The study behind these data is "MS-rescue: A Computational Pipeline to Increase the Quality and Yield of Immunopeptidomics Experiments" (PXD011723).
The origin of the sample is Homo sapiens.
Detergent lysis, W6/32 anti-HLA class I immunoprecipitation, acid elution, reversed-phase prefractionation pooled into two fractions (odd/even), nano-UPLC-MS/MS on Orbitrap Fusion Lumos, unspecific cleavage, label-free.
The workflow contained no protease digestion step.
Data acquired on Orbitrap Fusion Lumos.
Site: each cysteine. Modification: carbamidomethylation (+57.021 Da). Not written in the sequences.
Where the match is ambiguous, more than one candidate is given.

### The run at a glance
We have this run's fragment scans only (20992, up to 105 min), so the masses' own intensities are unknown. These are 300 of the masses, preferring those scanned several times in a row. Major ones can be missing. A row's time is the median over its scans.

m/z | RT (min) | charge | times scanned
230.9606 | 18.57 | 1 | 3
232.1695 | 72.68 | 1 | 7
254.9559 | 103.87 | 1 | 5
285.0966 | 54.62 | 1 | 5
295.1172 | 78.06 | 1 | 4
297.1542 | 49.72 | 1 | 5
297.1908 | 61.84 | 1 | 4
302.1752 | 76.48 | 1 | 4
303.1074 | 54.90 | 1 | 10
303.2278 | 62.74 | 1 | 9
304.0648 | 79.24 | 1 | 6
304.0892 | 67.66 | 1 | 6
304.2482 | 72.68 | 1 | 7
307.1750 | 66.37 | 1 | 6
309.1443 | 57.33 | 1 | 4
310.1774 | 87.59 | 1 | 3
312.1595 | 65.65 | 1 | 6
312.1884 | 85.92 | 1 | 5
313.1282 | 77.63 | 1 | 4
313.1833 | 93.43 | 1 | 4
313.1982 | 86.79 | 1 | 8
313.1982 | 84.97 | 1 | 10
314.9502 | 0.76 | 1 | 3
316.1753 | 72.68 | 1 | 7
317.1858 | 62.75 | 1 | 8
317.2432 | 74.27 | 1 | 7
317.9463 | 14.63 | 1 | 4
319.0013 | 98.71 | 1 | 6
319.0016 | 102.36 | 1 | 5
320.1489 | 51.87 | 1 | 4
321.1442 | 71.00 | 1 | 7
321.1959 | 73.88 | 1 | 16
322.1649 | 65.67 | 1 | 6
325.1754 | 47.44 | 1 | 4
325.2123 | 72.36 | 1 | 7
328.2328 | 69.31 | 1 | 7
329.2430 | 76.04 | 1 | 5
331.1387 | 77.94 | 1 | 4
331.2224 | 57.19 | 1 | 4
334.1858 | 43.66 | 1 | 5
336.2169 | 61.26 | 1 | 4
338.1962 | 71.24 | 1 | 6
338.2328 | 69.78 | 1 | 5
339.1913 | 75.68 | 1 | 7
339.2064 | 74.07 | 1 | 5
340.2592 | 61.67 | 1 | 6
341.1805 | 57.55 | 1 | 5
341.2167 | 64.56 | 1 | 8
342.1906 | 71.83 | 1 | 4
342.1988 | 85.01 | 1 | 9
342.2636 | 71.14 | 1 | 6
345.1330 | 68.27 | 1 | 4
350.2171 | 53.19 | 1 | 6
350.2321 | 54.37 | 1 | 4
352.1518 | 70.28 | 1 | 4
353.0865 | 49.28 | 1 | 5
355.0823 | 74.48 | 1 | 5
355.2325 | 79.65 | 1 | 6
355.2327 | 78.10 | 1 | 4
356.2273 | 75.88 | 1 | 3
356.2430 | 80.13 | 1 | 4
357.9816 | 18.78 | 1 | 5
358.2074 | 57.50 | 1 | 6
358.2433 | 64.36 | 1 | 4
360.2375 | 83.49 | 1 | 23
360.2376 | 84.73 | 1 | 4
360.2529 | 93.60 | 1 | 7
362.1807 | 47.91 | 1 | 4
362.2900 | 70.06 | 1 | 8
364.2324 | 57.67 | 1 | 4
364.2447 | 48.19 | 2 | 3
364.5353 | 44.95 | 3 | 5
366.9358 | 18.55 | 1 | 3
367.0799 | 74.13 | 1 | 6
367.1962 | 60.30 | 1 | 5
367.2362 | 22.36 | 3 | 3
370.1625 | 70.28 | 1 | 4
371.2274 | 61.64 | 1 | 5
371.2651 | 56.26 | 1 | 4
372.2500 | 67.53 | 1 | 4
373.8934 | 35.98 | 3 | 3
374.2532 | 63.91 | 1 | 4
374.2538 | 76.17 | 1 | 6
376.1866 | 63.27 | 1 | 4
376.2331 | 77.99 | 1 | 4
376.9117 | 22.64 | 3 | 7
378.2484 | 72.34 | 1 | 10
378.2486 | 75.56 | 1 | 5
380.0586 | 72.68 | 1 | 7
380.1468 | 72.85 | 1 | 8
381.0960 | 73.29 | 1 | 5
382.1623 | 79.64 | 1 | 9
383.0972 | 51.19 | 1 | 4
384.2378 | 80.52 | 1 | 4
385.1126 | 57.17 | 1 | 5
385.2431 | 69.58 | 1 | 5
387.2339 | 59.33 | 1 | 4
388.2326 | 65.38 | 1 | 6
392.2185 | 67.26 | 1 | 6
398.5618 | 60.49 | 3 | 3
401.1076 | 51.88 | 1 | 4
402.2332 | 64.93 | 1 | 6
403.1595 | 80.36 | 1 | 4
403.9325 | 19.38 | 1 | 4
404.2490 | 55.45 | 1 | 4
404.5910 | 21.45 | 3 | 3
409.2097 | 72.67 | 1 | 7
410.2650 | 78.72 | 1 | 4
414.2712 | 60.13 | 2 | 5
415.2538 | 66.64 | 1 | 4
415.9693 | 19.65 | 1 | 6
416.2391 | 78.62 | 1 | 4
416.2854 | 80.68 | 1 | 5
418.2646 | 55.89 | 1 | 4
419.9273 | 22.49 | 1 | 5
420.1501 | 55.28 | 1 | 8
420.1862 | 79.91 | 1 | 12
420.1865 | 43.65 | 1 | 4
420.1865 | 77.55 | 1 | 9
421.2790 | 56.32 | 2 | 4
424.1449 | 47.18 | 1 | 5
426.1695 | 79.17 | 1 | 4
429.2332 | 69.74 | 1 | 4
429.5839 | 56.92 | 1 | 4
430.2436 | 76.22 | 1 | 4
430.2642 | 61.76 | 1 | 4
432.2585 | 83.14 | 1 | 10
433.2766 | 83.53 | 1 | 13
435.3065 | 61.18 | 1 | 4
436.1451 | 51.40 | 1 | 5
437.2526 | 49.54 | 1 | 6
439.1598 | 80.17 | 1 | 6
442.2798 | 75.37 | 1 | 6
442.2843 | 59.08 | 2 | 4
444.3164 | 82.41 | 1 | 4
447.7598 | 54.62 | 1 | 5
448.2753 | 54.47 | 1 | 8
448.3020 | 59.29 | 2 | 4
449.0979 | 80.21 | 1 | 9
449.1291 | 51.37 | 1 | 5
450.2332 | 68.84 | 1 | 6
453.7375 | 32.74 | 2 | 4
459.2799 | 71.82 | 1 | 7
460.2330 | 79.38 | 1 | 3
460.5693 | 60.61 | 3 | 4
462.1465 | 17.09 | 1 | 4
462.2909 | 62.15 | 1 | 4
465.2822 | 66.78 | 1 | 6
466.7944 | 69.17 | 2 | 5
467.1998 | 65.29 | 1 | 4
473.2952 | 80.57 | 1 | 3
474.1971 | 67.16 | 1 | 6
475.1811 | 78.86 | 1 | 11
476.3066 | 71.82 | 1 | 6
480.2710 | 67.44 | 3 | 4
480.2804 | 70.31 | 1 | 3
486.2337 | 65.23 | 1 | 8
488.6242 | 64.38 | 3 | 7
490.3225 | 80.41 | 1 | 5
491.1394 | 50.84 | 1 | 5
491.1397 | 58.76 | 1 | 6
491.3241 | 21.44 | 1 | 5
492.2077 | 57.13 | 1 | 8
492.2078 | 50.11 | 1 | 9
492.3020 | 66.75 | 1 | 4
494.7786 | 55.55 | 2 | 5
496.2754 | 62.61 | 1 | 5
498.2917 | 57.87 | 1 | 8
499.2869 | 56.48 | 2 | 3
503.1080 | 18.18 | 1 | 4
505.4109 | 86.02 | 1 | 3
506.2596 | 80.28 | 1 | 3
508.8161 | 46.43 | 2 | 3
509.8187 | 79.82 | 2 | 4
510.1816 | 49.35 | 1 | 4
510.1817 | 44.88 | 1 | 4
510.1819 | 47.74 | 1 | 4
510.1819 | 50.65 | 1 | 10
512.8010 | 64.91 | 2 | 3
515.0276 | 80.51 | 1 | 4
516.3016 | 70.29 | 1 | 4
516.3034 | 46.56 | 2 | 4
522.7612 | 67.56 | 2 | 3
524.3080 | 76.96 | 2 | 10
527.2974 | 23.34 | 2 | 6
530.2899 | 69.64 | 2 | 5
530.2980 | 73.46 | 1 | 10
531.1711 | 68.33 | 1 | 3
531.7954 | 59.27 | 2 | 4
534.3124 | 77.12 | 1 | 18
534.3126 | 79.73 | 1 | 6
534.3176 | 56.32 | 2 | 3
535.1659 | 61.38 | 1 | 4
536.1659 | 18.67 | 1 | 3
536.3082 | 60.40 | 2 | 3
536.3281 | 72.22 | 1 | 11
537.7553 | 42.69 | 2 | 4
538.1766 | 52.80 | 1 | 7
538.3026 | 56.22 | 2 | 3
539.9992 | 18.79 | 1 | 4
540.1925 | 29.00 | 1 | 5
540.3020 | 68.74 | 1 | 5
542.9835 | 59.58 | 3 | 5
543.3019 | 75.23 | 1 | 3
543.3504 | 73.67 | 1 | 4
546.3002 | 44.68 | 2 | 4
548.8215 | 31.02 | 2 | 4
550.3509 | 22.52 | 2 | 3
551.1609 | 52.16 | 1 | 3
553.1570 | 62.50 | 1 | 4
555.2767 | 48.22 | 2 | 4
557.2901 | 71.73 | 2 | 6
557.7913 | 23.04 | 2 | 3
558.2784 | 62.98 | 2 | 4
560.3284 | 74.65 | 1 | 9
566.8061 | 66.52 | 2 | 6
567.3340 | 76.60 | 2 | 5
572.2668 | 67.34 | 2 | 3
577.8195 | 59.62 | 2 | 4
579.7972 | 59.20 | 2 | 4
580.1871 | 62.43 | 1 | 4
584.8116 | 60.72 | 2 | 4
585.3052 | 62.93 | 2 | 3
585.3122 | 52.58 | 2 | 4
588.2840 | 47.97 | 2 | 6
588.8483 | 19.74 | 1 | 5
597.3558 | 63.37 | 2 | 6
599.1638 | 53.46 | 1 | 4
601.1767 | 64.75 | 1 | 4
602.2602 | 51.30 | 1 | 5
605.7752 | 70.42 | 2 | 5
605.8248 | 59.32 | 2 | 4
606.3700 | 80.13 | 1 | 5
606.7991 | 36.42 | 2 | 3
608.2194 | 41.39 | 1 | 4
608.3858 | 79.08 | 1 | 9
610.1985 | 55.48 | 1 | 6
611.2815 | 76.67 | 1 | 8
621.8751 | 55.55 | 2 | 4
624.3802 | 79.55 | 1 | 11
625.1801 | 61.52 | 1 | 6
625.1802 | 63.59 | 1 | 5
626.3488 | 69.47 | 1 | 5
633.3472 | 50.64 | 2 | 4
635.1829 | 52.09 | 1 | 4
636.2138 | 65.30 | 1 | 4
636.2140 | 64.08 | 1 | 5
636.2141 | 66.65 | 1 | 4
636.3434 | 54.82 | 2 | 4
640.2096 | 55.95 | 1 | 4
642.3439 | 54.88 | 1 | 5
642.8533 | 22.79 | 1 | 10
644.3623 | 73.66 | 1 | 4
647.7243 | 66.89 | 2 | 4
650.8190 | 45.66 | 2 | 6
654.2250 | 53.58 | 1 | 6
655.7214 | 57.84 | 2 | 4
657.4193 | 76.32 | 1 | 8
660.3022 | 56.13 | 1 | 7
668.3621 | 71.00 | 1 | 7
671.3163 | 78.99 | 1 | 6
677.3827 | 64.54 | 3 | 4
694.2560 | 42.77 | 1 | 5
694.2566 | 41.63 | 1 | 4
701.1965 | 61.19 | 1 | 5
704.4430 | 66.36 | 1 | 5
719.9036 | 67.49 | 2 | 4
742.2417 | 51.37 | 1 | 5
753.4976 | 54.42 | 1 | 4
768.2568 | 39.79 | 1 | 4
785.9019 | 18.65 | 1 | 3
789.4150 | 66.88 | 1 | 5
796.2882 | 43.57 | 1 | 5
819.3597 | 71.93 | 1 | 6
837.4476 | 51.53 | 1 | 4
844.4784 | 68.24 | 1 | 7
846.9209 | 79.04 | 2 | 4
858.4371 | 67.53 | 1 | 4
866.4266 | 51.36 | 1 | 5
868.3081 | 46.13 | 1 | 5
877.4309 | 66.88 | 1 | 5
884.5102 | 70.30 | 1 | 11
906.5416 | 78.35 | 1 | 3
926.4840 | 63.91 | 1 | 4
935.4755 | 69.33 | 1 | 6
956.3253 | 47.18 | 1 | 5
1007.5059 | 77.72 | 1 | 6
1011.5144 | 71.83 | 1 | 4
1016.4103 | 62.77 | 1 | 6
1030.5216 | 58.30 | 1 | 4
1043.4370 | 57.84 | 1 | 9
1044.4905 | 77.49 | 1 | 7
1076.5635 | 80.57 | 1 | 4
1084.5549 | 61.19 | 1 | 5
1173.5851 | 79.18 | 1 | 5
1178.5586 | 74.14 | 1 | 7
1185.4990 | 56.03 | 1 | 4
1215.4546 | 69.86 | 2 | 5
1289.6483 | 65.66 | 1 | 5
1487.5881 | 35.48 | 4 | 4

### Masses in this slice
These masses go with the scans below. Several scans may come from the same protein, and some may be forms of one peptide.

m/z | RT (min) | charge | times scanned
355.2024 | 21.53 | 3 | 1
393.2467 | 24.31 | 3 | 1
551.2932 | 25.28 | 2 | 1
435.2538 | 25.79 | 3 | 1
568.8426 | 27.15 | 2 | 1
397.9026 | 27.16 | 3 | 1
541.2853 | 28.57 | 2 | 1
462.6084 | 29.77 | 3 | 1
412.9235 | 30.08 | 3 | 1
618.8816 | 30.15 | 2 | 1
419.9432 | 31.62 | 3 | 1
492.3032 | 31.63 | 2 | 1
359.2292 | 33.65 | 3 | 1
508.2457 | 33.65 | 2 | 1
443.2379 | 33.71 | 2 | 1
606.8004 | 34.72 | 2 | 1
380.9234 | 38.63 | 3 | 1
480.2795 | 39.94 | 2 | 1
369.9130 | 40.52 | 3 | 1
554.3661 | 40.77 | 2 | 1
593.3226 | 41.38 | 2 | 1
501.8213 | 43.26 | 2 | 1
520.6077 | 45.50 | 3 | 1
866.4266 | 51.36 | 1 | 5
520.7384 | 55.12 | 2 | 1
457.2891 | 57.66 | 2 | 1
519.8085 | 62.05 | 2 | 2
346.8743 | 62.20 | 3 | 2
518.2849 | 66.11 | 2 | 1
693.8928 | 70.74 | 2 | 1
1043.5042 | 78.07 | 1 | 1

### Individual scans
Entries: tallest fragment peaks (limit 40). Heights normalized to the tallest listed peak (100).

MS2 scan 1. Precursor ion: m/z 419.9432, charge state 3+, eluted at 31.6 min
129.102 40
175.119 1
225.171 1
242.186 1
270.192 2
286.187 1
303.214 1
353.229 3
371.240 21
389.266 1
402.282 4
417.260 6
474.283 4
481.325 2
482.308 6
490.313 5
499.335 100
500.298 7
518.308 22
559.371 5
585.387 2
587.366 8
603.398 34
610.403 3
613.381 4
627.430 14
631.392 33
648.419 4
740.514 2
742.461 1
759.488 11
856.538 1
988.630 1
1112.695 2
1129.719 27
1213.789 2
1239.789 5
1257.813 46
Peak labels: 303.214 is y2 +RK, 402.282 is y3 +V, 499.335 is y4 +P, 627.430 is y5 +K, 740.514 is y6 +L, 988.630 is y8 +FT, 270.192 is b2 +RI, 417.260 is b3 +F, 518.308 is b4 +T, 631.392 is b5 +L, 759.488 is b6 +K, 856.538 is b7 +P, 129.102 is y1-18, 286.187 is y2-17, 481.325 is y4-18, 482.308 is y4-17, 610.403 is y5-17, 500.298 is b4-18, 613.381 is b5-18, 742.461 is b6-17, 371.240 is b6-18(2+), 389.266 is a3, 490.313 is a4, 603.398 is a5, 1257.813 is precursor, 242.186 is internal LK, 353.229 is internal PVR
Peptide: RIFTLKPVRK
Confidence in the match: very high
Source protein: Nucleoporin SEH1 (SEH1L, Q96EE3)

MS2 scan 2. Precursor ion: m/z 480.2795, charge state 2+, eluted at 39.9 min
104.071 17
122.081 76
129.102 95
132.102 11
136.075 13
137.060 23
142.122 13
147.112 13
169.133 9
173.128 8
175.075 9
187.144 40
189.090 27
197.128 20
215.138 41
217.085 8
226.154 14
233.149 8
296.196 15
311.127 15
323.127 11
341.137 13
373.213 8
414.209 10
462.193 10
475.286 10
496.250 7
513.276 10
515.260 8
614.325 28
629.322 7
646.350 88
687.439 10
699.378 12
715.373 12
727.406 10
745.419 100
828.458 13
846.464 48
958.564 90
Peak labels: 132.102 is y1 +L, 233.149 is y2 +T, 475.286 is y4 +NK, 646.350 is y6 +GN, 745.419 is y7 +V, 373.213 is y7(2+), 846.464 is y8 +T, 215.138 is b2 +LT, 727.406 is b7, 828.458 is b8 +T, 629.322 is y6-17, 197.128 is b2-18, 296.196 is b3-18, 187.144 is a2, 414.209 is internal GNNK
Peptide: LTVGNNKTL
Confidence in the match: very high
Source protein: Keratin, type I cytoskeletal 9 (KRT9, P35527) (or a close relative)

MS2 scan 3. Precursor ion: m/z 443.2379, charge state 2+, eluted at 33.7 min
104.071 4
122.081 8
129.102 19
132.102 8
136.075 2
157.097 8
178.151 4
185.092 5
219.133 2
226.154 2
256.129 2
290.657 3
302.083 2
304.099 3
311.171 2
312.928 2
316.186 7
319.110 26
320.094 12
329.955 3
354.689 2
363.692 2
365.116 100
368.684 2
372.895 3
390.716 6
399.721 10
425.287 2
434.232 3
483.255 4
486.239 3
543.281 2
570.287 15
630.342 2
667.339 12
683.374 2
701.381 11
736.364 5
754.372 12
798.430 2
Peak labels: 132.102 is y1 +L, 219.133 is y2 +S, 316.186 is y3 +P, 630.342 is y6 +KGE, 701.381 is y7 +A, 798.430 is y8 +P, 399.721 is y8(2+), 185.092 is b2 +SP, 256.129 is b3 +A, 570.287 is b6 +KGE, 667.339 is b7 +P, 754.372 is b8 +S, 683.374 is y7-18, 390.716 is y8-18(2+), 736.364 is b8-18, 368.684 is b8-18(2+), 157.097 is a2, 434.232 is precursor-18(2+), 483.255 is internal PAKGE
Peptide: SPAKGEPSL
Confidence in the match: very high
Source protein: Tyrosine-protein phosphatase non-receptor type 1 (PTPN1, P18031)

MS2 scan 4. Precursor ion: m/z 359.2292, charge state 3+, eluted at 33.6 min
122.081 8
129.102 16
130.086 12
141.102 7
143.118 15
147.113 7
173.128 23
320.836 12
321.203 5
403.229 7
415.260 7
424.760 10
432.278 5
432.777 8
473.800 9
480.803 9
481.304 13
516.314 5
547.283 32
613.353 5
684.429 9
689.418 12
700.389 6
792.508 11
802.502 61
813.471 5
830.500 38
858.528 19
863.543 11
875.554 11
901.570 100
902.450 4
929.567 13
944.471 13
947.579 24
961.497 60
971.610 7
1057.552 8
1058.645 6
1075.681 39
Peak labels: 147.113 is y1 +K, 424.760 is y7(2+), 947.579 is y8 +V, 830.500 is b7, 929.567 is b8 +V, 129.102 is y1-18, 130.086 is y1-17, 813.471 is b7-17, 802.502 is a7, 901.570 is a8, 1075.681 is precursor
Peptide: KVFRGNKVK
Confidence in the match: high
Source protein: Glutamate carboxypeptidase 2 (FOLH1, Q04609)

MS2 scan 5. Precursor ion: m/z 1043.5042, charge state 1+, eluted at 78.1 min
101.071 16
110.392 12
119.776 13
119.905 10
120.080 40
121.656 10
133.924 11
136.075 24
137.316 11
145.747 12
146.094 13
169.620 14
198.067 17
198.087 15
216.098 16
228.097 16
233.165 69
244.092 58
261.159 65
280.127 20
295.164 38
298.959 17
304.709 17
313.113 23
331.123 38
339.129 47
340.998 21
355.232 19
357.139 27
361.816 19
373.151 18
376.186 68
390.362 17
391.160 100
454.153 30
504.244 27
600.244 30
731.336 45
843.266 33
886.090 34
Peak labels: 295.164 is y2 +YL, 261.159 is b2 +IF, 376.186 is b3 +D, 504.244 is b4 +Q, 731.336 is b7-18, 233.165 is a2, 313.113 is internal DQS-18, 331.123 is internal DQS, 391.160 is internal FDQ, 101.071 is imm. Q, 120.080 is imm. F, 136.075 is imm. Y
Peptide: IFDQSGTYL
Confidence in the match: high
Source protein: Pre-mRNA-processing factor 19 (PRPF19, Q9UMS4)

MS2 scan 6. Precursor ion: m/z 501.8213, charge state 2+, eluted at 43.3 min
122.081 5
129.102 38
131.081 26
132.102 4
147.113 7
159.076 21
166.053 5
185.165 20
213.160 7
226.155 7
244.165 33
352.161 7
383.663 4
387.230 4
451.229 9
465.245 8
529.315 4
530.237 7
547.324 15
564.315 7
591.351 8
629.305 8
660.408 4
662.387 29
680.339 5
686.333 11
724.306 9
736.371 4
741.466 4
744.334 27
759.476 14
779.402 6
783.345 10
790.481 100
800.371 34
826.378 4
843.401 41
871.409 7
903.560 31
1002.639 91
Peak labels: 147.113 is y1 +K, 244.165 is y2 +P, 591.351 is y5 +FTV, 662.387 is y6 +A, 790.481 is y7 +K, 903.560 is y8 +L, 213.160 is b2 +VL, 660.408 is b6, 759.476 is b7 +V, 129.102 is y1-18, 226.155 is y2-18, 387.230 is y7-17(2+), 741.466 is b7-18, 185.165 is a2, 1002.639 is precursor
Peptide: VLKAFTVPK
Confidence in the match: very high
Source protein: Transcriptional activator Myb (MYB, P10242)
Likely co-fragmented peptide: SAVDVHINM(+15.99) (2+), giving 159.076 is b2, 166.053 is y1, 530.237 is y4, 629.305 is y5, 744.334 is y6, 843.401 is y7

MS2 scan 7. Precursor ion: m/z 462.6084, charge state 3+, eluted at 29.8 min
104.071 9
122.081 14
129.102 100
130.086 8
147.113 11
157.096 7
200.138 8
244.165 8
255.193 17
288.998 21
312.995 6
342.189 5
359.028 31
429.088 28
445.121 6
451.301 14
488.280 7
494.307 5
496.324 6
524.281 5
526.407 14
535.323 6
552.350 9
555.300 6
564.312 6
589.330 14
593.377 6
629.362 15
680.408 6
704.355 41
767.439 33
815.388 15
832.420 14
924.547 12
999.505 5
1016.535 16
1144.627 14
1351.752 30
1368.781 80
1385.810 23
Peak labels: 147.113 is y1 +K, 488.280 is y4 +NNL, 589.330 is y5 +T, 704.355 is y6 +D, 832.420 is y7 +Q, 1016.535 is y9 +AI, 1144.627 is y10 +K, 629.362 is y11(2+) +L, 129.102 is y1-18, 130.086 is y1-17, 815.388 is y7-17, 999.505 is y9-17, 564.312 is y10-17(2+), 555.300 is b10-17(2+), 1385.810 is precursor
Peptide: KLKAIQDTNNLK
Confidence in the match: very high
Source protein: Protein Njmu-R1 (C17orf75, Q9HAS0)

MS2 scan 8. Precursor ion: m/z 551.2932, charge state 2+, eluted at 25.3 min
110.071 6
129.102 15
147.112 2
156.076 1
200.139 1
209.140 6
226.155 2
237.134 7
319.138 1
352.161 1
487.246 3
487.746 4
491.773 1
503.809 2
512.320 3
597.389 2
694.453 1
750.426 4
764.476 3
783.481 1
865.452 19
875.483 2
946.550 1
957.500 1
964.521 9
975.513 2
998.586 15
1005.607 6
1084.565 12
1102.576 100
Peak labels: 147.112 is y1 +K, 750.426 is y6, 865.452 is y7 +D, 964.521 is y8 +V, 237.134 is b2 +HV, 352.161 is b3 +D, 129.102 is y1-18, 209.140 is a2, 110.071 is imm. H
Peptide: HVDNGIRYK
Confidence in the match: very high
Source protein: tRNA wybutosine-synthesizing protein 2 homolog (TRMT12, Q53H54)

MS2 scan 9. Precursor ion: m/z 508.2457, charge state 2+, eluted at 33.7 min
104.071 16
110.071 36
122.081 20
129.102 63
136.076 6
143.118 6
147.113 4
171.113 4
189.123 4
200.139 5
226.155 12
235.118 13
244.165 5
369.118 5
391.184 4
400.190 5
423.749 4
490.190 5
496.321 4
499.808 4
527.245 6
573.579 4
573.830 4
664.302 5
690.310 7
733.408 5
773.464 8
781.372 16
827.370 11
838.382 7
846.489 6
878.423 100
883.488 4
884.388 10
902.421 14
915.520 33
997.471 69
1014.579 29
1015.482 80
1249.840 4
Peak labels: 189.123 is y2 +GL, 781.372 is y7, 878.423 is y8 +P, 235.118 is b2 +HP, 664.302 is b6, 827.370 is b7 +Y, 884.388 is b8 +G, 171.113 is y2-18, 1015.482 is precursor, 527.245 is internal PADKD, 690.310 is internal PADKDY, 110.071 is imm. H, 136.076 is imm. Y
Peptide: HPADKDYGL
Confidence in the match: very high
Source protein: Protein phosphatase inhibitor 2 (PPP1R2, P41236)

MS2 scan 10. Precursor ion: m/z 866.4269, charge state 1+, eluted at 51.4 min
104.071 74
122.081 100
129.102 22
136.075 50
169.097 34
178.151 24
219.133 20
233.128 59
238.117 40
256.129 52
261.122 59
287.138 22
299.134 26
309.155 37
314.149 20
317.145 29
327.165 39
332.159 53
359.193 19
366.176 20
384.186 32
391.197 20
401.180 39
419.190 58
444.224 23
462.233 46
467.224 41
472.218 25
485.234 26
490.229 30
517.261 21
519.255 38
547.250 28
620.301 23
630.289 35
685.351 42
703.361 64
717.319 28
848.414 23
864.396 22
Peak labels: 219.133 is y2 +SL, 703.361 is y8, 261.122 is b2 +YP, 332.159 is b3 +A, 419.190 is b4 +S, 490.229 is b5 +A, 547.250 is b6 +G, 359.193 is y4-18, 517.261 is y6-18, 685.351 is y8-18, 401.180 is b4-18, 472.218 is b5-18, 630.289 is b7-18, 717.319 is b8-18, 233.128 is a2, 391.197 is a4, 462.233 is a5, 519.255 is a6, 848.414 is precursor-18, 169.097 is internal PA, 238.117 is internal PAS-18, 256.129 is internal PAS, 317.145 is internal SAGT, 327.165 is internal PASA, 384.186 is internal PASAG, 485.234 is internal PASAGT, 136.075 is imm. Y
Peptide: YPASAGTSL
Confidence in the match: very high
Source protein: Rhomboid domain-containing protein 2 (RHBDD2, Q6NTF9)

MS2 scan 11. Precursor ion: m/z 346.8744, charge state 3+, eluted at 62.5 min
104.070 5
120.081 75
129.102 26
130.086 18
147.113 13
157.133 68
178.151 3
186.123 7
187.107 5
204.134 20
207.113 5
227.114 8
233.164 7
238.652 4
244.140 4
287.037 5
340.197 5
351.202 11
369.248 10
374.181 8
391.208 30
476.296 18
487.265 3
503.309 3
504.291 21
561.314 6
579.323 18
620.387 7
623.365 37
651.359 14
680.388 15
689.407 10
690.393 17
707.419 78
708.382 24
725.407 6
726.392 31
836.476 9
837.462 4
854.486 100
Peak labels: 147.113 is y1 +K, 204.134 is y2 +G, 351.202 is y3 +F, 620.387 is y5 +RI, 707.419 is y6 +S, 854.486 is y7 +F, 129.102 is y1-18, 130.086 is y1-17, 186.123 is y2-18, 187.107 is y2-17, 689.407 is y6-18, 690.393 is y6-17, 836.476 is y7-18, 837.462 is y7-17, 157.133 is a2, 244.140 is internal SR, 391.208 is internal FSR, 504.291 is internal LFSR, 120.081 is imm. F
Peptide: ALFSRIFGK
Confidence in the match: very high
Source protein: ADP-ribosylation factor 5 (ARF5, P84085)

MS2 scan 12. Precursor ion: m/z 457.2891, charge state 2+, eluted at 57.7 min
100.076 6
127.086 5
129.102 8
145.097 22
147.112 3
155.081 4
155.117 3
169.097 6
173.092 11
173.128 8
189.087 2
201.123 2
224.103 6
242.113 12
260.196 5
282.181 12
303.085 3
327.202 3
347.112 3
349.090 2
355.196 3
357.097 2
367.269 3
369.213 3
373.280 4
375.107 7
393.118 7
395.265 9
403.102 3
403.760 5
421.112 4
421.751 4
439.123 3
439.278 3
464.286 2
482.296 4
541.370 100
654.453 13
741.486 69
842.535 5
Peak labels: 147.112 is y1 +K, 260.196 is y2 +L, 373.280 is y3 +I, 541.370 is y5 +PA, 654.453 is y6 +I, 741.486 is y7 +S, 842.535 is y8 +T, 173.092 is b2 +AT, 129.102 is y1-18, 155.081 is b2-18, 242.113 is b3-18, 355.196 is b4-18, 145.097 is a2, 169.097 is internal PA, 173.128 is internal SI-28, 189.087 is internal TS, 201.123 is internal SI, 282.181 is internal IPA, 369.213 is internal SIPA, 395.265 is internal IPAI
Peptide: ATSIPAILK
Confidence in the match: very high
Source protein: Pre-mRNA-processing factor 19 (PRPF19, Q9UMS4)

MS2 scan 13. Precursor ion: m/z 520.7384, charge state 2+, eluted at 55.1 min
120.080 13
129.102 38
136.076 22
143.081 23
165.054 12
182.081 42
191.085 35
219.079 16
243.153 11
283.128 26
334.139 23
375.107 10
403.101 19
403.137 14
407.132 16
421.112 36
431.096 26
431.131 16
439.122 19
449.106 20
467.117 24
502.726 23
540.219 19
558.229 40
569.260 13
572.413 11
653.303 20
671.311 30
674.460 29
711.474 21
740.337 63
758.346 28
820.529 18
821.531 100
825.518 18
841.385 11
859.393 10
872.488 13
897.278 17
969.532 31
Peak labels: 182.081 is y1 +Y, 283.128 is y2 +T, 558.229 is b5, 671.311 is b6 +L, 758.346 is b7 +S, 859.393 is b8 +T, 540.219 is b5-18, 653.303 is b6-18, 740.337 is b7-18, 841.385 is b8-18, 334.139 is internal FDA, 120.080 is imm. F, 136.076 is imm. Y
Peptide: HFDASLSTY
Confidence in the match: very high
Source protein: Very long chain fatty acid elongase 5 (ELOVL5, Q9NYP7)

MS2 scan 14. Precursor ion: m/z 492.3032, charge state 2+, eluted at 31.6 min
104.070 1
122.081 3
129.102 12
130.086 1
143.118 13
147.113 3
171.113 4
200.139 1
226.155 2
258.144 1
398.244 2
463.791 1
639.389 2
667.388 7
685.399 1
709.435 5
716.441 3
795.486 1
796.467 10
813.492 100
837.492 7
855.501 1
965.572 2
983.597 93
Peak labels: 147.113 is y1 +K, 716.441 is y6, 813.492 is y7 +P, 463.791 is y8(2+) +L, 171.113 is b2 +GL, 709.435 is b7, 837.492 is b8 +Q, 129.102 is y1-18, 130.086 is y1-17, 258.144 is y2-17, 795.486 is y7-18, 796.467 is y7-17, 398.244 is y7-18(2+), 143.118 is a2, 983.597 is precursor, 667.388 is internal PTRALQ
Peptide: GLPTRALQK
Confidence in the match: very high
Source protein: Centromere protein F (CENPF, P49454)

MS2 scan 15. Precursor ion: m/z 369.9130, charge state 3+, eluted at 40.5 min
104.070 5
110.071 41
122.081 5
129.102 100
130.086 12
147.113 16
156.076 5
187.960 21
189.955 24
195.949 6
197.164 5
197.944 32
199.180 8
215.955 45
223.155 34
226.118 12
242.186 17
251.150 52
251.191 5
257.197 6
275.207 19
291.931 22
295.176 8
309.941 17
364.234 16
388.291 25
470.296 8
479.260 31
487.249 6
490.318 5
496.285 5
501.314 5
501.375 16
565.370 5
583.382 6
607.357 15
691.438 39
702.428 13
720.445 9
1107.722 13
Peak labels: 147.113 is y1 +K, 275.207 is y2 +K, 388.291 is y3 +L, 501.375 is y4 +I, 251.191 is y4(2+), 251.150 is b2 +HL, 364.234 is b3 +L, 479.260 is b4 +D, 607.357 is b5 +K, 720.445 is b6 +I, 129.102 is y1-18, 130.086 is y1-17, 257.197 is y2-18, 295.176 is b5-18(2+), 702.428 is b6-18, 223.155 is a2, 1107.722 is precursor, 242.186 is internal KI, 470.296 is internal LLDK, 110.071 is imm. H
Peptide: HLLDKILKK
Confidence in the match: very high
Source protein: Nuclear pore complex protein Nup205 (NUP205, Q92621)

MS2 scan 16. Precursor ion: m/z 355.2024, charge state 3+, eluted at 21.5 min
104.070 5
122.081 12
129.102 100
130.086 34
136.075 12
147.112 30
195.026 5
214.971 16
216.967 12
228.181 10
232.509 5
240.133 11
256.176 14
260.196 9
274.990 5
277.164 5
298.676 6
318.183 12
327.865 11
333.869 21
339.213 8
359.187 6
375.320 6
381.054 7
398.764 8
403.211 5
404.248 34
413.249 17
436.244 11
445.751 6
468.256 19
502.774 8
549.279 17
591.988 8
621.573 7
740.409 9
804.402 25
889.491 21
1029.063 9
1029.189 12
Peak labels: 147.112 is y1 +K, 260.196 is y2 +L, 404.248 is y4 +GS, 256.176 is b2 +RV, 403.211 is b3 +M(+15.99), 359.187 is b6(2+) +EKG, 804.402 is b7 +S, 129.102 is y1-18, 130.086 is y1-17, 339.213 is b3-64, 468.256 is b4-64, 228.181 is a2, 333.869 is precursor-64(3+)
Peptide: RVM(+15.99)EKGSLK
Confidence in the match: very high
Source protein: Tyrosine-protein phosphatase non-receptor type 1 (PTPN1, P18031)

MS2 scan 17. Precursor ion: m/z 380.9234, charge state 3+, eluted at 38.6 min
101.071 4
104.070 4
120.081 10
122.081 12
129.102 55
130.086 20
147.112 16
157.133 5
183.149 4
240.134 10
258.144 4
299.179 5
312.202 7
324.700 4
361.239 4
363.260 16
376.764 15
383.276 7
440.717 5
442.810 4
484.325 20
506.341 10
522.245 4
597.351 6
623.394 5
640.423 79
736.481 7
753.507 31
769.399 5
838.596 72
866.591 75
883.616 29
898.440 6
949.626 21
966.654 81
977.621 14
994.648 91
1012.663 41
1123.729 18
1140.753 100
Peak labels: 147.112 is y1 +K, 383.276 is b3 +RLL, 484.325 is b4 +T, 640.423 is b5 +R, 753.507 is b6 +I, 866.591 is b7 +L, 994.648 is b8 +Q, 129.102 is y1-18, 130.086 is y1-17, 258.144 is y2-17, 623.394 is b5-17, 312.202 is b5-17(2+), 736.481 is b6-17, 977.621 is b8-17, 838.596 is a7, 966.654 is a8, 1140.753 is precursor, 101.071 is imm. Q
Peptide: RLLTRILQK
Confidence in the match: high
Source protein: COMM domain-containing protein 10 (COMMD10, Q9Y6G5)

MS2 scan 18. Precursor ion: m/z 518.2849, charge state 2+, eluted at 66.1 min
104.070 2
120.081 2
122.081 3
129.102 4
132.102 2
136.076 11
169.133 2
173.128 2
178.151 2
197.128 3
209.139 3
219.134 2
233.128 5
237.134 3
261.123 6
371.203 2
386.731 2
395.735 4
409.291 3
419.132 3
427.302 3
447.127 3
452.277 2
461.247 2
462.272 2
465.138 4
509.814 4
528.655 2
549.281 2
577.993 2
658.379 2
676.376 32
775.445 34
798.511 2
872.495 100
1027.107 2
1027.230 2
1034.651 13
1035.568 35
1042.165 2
Peak labels: 132.102 is y1 +L, 219.134 is y2 +S, 676.376 is y6, 775.445 is y7 +V, 872.495 is y8 +P, 261.123 is b2 +YP, 233.128 is a2, 169.133 is internal PV-28, 197.128 is internal PV, 120.081 is imm. F, 136.076 is imm. Y
Peptide: YPVGRFPSL
Confidence in the match: moderate
Not ruled out: YPVAGYRPL (very low)
Different peptides fit this precursor.
Source protein: Protein fem-1 homolog A (FEM1A, Q9BSK4), if the peptide is right

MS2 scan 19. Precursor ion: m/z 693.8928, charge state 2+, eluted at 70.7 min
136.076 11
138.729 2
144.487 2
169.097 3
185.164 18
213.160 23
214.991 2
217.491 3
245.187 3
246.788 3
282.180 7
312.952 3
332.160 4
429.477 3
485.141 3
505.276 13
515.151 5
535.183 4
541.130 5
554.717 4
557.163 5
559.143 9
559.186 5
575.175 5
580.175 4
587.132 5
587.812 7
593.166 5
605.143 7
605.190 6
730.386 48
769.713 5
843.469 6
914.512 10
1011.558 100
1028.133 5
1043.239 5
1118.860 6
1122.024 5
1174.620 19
Peak labels: 505.276 is y4, 730.386 is y6 +PQ, 843.469 is y7 +L, 914.512 is y8 +A, 1011.558 is y9 +P, 1174.620 is y10 +Y, 587.812 is y10(2+), 213.160 is b2 +VI, 185.164 is a2, 169.097 is internal PA, 282.180 is internal PAL, 332.160 is internal YPA, 136.076 is imm. Y
Peptide: VIYPALPQPNFK
Confidence in the match: very high
Source protein: Trimethyllysine dioxygenase, mitochondrial (TMLHE, Q9NVH6)

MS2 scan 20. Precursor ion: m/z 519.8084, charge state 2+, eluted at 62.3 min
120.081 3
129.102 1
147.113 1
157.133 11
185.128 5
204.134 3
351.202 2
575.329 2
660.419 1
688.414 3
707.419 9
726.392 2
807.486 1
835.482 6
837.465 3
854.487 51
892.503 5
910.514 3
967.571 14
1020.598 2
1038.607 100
Same neutral mass as scan 11, in a different charge state and at about the same time. The peaks in common include that scan's y1, y2, y3, y6 and y7.
Peak labels: 147.113 is y1 +K, 204.134 is y2 +G, 351.202 is y3 +F, 707.419 is y6 +SRI, 854.487 is y7 +F, 967.571 is y8 +L, 185.128 is b2 +AL, 575.329 is b5 +FSR, 688.414 is b6 +I, 835.482 is b7 +F, 892.503 is b8 +G, 129.102 is y1-18, 837.465 is y7-17, 157.133 is a2, 660.419 is a6, 807.486 is a7, 1038.607 is precursor, 120.081 is imm. F
Peptide: ALFSRIFGK
Confidence in the match: very high
Source protein: ADP-ribosylation factor 5 (ARF5, P84085)

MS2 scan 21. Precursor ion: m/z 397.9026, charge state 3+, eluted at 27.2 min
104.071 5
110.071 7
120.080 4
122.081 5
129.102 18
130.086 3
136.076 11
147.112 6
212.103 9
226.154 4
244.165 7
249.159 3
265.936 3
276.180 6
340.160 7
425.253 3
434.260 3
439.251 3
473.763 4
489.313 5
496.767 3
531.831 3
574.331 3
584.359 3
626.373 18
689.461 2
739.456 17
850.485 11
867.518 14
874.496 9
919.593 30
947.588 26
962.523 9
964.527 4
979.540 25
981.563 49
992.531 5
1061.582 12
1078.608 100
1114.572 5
Peak labels: 489.313 is y4, 626.373 is y5 +H, 739.456 is y6 +L, 867.518 is y7 +Q, 434.260 is y7(2+), 981.563 is y8 +N, 1078.608 is y9 +P, 850.485 is y7-17, 425.253 is y7-18(2+), 964.527 is y8-17, 1061.582 is y9-17, 212.103 is internal PN, 340.160 is internal PNQ, 110.071 is imm. H
Peptide: LPNQLHRKSV
Confidence in the match: very high
Source protein: Septin-1 (SEPTIN1, Q8WYJ6)

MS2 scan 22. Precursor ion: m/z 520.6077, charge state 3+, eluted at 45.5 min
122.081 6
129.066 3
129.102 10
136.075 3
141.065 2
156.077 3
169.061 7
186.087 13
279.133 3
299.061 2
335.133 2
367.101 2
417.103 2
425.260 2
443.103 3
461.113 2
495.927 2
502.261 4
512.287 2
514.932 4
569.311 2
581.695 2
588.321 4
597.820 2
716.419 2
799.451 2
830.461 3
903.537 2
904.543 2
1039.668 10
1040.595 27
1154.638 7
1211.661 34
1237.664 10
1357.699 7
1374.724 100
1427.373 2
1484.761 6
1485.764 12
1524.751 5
Peak labels: 156.077 is y1 +H, 425.260 is y3 +IR, 588.321 is y4 +Y, 716.419 is y5 +K, 830.461 is y6 +N, 1040.595 is y8 +PL, 1154.638 is y9 +N, 1211.661 is y10 +G, 1374.724 is y11 +Y, 186.087 is b2 +GQ, 512.287 is y8-17(2+), 569.311 is y9-17(2+), 597.820 is y10-17(2+), 1357.699 is y11-17, 1485.764 is y12-17, 169.061 is b2-17, 514.932 is precursor-17(3+), 335.133 is internal YGN, 136.075 is imm. Y
Peptide: GQYGNPLNKYIRH
Confidence in the match: very high
Source protein: Disintegrin and metalloproteinase domain-containing protein 10 (ADAM10, O14672)

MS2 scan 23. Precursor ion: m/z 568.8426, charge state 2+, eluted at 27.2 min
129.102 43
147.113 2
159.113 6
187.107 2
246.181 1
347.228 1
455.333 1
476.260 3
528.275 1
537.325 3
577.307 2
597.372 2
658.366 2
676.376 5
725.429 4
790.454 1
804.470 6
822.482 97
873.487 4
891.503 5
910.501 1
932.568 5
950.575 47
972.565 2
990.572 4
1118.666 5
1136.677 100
Peak labels: 147.113 is y1 +K, 246.181 is y2 +V, 347.228 is y3 +T, 597.372 is y5 +HL, 725.429 is y7 +GA, 822.482 is y8 +P, 950.575 is y9 +K, 187.107 is b2 +SV, 790.454 is b8, 891.503 is b9 +T, 990.572 is b10 +V, 129.102 is y1-18, 804.470 is y8-18, 932.568 is y9-18, 873.487 is b9-18, 972.565 is b10-18, 159.113 is a2, 1136.677 is precursor, 476.260 is internal PGAHL, 577.307 is internal PGAHLT
Peptide: SVKPGAHLTVK
Confidence in the match: very high
Source protein: Heterogeneous nuclear ribonucleoprotein A3 (HNRNPA3, P51991)

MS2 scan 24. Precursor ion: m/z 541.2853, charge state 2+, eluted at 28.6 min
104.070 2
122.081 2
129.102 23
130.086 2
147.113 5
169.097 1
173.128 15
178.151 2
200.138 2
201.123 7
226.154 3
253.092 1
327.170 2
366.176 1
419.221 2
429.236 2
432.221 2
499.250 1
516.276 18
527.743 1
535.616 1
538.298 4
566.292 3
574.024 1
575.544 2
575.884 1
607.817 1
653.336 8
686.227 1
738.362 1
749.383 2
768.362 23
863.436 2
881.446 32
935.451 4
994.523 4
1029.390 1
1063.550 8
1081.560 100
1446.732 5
Peak labels: 147.113 is y1 +K, 419.221 is y4 +SGQ, 516.276 is y5 +P, 653.336 is y6 +H, 327.170 is y6(2+), 768.362 is y7 +D, 881.446 is y8 +I, 994.523 is y9 +L, 201.123 is b2 +SL, 429.236 is b4 +ID, 566.292 is b5 +H, 935.451 is b9, 129.102 is y1-18, 130.086 is y1-17, 499.250 is y5-17, 863.436 is y8-18, 432.221 is y8-18(2+), 173.128 is a2, 538.298 is a5, 1081.560 is precursor, 253.092 is internal DH, 366.176 is internal IDH
Peptide: SLIDHPSGQK
Confidence in the match: very high
Source protein: Protein SEC13 homolog (SEC13, P55735)

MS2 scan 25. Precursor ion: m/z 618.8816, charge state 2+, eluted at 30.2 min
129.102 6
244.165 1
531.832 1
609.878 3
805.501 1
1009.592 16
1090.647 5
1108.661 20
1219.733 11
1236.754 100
Peak labels: 805.501 is y6, 1009.592 is y8 +GF, 1108.661 is y9 +V, 1090.647 is b9, 129.102 is y1-18, 609.878 is precursor-18(2+), 1236.754 is precursor
Peptide: KVGFFKRNLK
Confidence in the match: high
Source protein: Integrin alpha-L (ITGAL, P20701)

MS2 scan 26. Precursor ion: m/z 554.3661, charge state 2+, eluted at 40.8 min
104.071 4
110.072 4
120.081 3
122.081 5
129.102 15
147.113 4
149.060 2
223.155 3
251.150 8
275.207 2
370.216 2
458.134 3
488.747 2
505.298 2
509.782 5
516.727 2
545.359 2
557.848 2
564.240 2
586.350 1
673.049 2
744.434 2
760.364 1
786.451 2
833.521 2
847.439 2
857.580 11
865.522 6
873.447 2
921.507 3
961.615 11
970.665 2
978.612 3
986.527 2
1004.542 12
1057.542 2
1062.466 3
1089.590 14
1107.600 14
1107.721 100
The same neutral mass as scan 15, at another charge and at about the same time. Shared peaks include scan 15's b2, y1 and y2.
Peak labels: 147.113 is y1 +K, 275.207 is y2 +K, 857.580 is y7, 970.665 is y8 +L, 251.150 is b2 +HL, 833.521 is b7, 961.615 is b8 +K, 129.102 is y1-18, 223.155 is a2, 545.359 is precursor-18(2+), 1107.721 is precursor, 110.072 is imm. H
Peptide: HLLDKILKK
Confidence in the match: high
Source protein: Nuclear pore complex protein Nup205 (NUP205, Q92621)

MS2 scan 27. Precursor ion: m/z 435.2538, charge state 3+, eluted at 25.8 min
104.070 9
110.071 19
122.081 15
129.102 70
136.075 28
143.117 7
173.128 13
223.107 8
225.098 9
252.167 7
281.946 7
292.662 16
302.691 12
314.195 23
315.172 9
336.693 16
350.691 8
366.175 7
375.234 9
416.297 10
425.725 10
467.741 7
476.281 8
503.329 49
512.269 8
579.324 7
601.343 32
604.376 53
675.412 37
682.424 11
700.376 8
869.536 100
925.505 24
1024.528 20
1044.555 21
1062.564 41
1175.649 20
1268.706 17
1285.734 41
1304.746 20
Peak labels: 416.297 is y3 +IRK, 503.329 is y4 +S, 252.167 is y4(2+), 604.376 is y5 +T, 302.691 is y5(2+), 675.412 is y6 +A, 925.505 is y8 +SY, 1062.564 is y9 +H, 1175.649 is y10 +L, 315.172 is b5(2+), 700.376 is b6 +A, 350.691 is b6(2+), 579.324 is b10(2+), 129.102 is y1-18, 1044.555 is y9-18, 225.098 is internal HS, 110.071 is imm. H, 136.075 is imm. Y
Peptide: KLHSYATSIRK
Confidence in the match: very high
Source protein: Isocitrate dehydrogenase [NAD] subunit gamma, mitochondrial (IDH3G, P51553)

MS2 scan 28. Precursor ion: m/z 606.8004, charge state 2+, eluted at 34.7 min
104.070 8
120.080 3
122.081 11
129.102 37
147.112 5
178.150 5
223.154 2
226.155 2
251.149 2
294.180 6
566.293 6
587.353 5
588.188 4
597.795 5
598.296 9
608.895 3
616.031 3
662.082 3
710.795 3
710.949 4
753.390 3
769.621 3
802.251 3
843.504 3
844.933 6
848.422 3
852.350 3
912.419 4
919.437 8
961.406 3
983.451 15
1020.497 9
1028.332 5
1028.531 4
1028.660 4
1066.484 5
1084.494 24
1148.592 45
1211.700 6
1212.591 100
Peak labels: 147.112 is y1 +K, 294.180 is y2 +F, 912.419 is y7, 983.451 is y8 +A, 1084.494 is y9 +T, 1066.484 is b9, 129.102 is y1-18, 1020.497 is y9-64, 597.795 is precursor-18(2+), 1212.591 is precursor, 120.080 is imm. F
Peptide: KTAEDM(+15.99)NLFK
Confidence in the match: very high
Source protein: Acyl-CoA 6-desaturase (FADS2, O95864)

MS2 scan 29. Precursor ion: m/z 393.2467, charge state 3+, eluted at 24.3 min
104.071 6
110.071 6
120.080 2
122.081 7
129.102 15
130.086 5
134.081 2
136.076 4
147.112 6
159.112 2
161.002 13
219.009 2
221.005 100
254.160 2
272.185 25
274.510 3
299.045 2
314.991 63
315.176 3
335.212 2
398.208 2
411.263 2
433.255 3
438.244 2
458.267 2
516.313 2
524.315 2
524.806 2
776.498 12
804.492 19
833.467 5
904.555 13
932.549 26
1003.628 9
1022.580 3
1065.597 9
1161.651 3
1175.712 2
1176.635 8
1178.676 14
Peak labels: 147.112 is y1 +K, 804.492 is b6, 932.549 is b7 +Q, 516.313 is b8(2+) +V, 129.102 is y1-18, 130.086 is y1-17, 458.267 is b7-17(2+), 776.498 is a6, 904.555 is a7, 110.071 is imm. H
Peptide: RIRLQHQVK
Confidence in the match: high
Source protein: TATA-binding protein-associated factor 172 (BTAF1, O14981)

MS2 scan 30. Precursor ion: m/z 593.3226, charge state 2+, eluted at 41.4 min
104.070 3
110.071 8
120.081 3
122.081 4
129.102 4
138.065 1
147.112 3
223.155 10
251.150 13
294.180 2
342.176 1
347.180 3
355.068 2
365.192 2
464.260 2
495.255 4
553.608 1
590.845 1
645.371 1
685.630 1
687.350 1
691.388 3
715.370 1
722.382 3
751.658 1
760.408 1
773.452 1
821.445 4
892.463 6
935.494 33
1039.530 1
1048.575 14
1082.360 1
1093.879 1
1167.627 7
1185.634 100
Peak labels: 147.112 is y1 +K, 294.180 is y2 +F, 495.255 is y4 +SN, 722.382 is y6 +QV, 821.445 is y7 +V, 935.494 is y8 +N, 1048.575 is y9 +L, 251.150 is b2 +HL, 365.192 is b3 +N, 464.260 is b4 +V, 691.388 is b6 +QV, 892.463 is b8 +SN, 1039.530 is b9 +F, 129.102 is y1-18, 347.180 is b3-18, 760.408 is b7-18, 223.155 is a2, 1185.634 is precursor, 342.176 is internal NVQ, 110.071 is imm. H, 120.081 is imm. F
Peptide: HLNVQVSNFK
Confidence in the match: very high
Source protein: Protein LYRIC (MTDH, Q86UE4)

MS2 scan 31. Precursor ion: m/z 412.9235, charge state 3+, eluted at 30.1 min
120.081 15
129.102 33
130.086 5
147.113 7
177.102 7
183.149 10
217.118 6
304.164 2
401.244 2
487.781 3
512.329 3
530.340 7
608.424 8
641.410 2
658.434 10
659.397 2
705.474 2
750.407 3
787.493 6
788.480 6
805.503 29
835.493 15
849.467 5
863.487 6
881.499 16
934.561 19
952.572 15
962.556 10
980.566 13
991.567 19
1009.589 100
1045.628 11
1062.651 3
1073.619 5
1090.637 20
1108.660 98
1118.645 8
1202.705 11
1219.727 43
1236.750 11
The same neutral mass as scan 25, at another charge and at about the same time. Recurring here: that scan's y6, y8 and y9.
Peak labels: 147.113 is y1 +K, 530.340 is y4 +RNL, 658.434 is y5 +K, 805.503 is y6 +F, 952.572 is y7 +F, 1009.589 is y8 +G, 1108.660 is y9 +V, 129.102 is y1-18, 130.086 is y1-17, 512.329 is y4-18, 641.410 is y5-17, 788.480 is y6-17, 1073.619 is b9-17, 1236.750 is precursor, 304.164 is internal VGF, 120.081 is imm. F
Peptide: KVGFFKRNLK
Confidence in the match: very high
Source protein: Integrin alpha-L (ITGAL, P20701)

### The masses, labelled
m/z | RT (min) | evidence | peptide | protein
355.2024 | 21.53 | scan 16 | RVM(+15.99)EKGSLK | PTPN1
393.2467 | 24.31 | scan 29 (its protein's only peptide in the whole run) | RIRLQHQVK | BTAF1 (rests on one peptide)
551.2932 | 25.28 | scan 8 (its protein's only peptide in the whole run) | HVDNGIRYK | TRMT12 (rests on one peptide)
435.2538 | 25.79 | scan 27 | KLHSYATSIRK | IDH3G
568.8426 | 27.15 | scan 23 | SVKPGAHLTVK | HNRNPA3
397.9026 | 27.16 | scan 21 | LPNQLHRKSV | SEPTIN1
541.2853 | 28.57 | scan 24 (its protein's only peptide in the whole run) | SLIDHPSGQK | SEC13 (rests on one peptide)
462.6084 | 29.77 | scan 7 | KLKAIQDTNNLK | C17orf75
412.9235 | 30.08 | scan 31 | KVGFFKRNLK | ITGAL
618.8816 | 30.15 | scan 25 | KVGFFKRNLK | ITGAL
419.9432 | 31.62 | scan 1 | RIFTLKPVRK | SEH1L
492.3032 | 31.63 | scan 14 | GLPTRALQK | CENPF
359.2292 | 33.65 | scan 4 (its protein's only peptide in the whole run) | KVFRGNKVK | FOLH1 (rests on one peptide)
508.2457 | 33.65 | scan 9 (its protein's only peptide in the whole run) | HPADKDYGL | PPP1R2 (rests on one peptide)
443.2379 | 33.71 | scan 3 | SPAKGEPSL | PTPN1
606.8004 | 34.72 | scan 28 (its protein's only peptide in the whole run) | KTAEDM(+15.99)NLFK | FADS2 (rests on one peptide)
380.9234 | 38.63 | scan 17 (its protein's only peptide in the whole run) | RLLTRILQK | COMMD10 (rests on one peptide)
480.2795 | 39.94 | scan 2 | LTVGNNKTL | KRT9 (or a close relative)
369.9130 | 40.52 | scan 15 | HLLDKILKK | NUP205
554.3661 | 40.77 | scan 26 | HLLDKILKK | NUP205
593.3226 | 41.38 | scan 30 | HLNVQVSNFK | MTDH
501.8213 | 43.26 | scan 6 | VLKAFTVPK | MYB
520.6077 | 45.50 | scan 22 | GQYGNPLNKYIRH | ADAM10
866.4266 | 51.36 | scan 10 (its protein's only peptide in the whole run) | YPASAGTSL | RHBDD2 (rests on one peptide)
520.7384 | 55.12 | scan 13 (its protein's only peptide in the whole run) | HFDASLSTY | ELOVL5 (rests on one peptide)
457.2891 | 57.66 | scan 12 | ATSIPAILK | PRPF19
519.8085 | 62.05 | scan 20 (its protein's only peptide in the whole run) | ALFSRIFGK | ARF5 (rests on one peptide)
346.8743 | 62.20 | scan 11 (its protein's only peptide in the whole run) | ALFSRIFGK | ARF5 (rests on one peptide)
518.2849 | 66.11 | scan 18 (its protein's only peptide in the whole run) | YPVGRFPSL (uncertain) | FEM1A, if the peptide is right (rests on one peptide)
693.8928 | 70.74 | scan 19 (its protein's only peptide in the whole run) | VIYPALPQPNFK | TMLHE (rests on one peptide)
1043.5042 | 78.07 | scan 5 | IFDQSGTYL | PRPF19

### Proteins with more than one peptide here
- Scans 3 and 16: 2 peptides of Tyrosine-protein phosphatase non-receptor type 1 (PTPN1, P18031). These scans cover residues 112-120 and 386-394 of its 435 residues.
- Scans 5 and 12: 2 peptides of Pre-mRNA-processing factor 19 (PRPF19, Q9UMS4). These scans cover residues 68-76 and 442-450 of its 504 residues.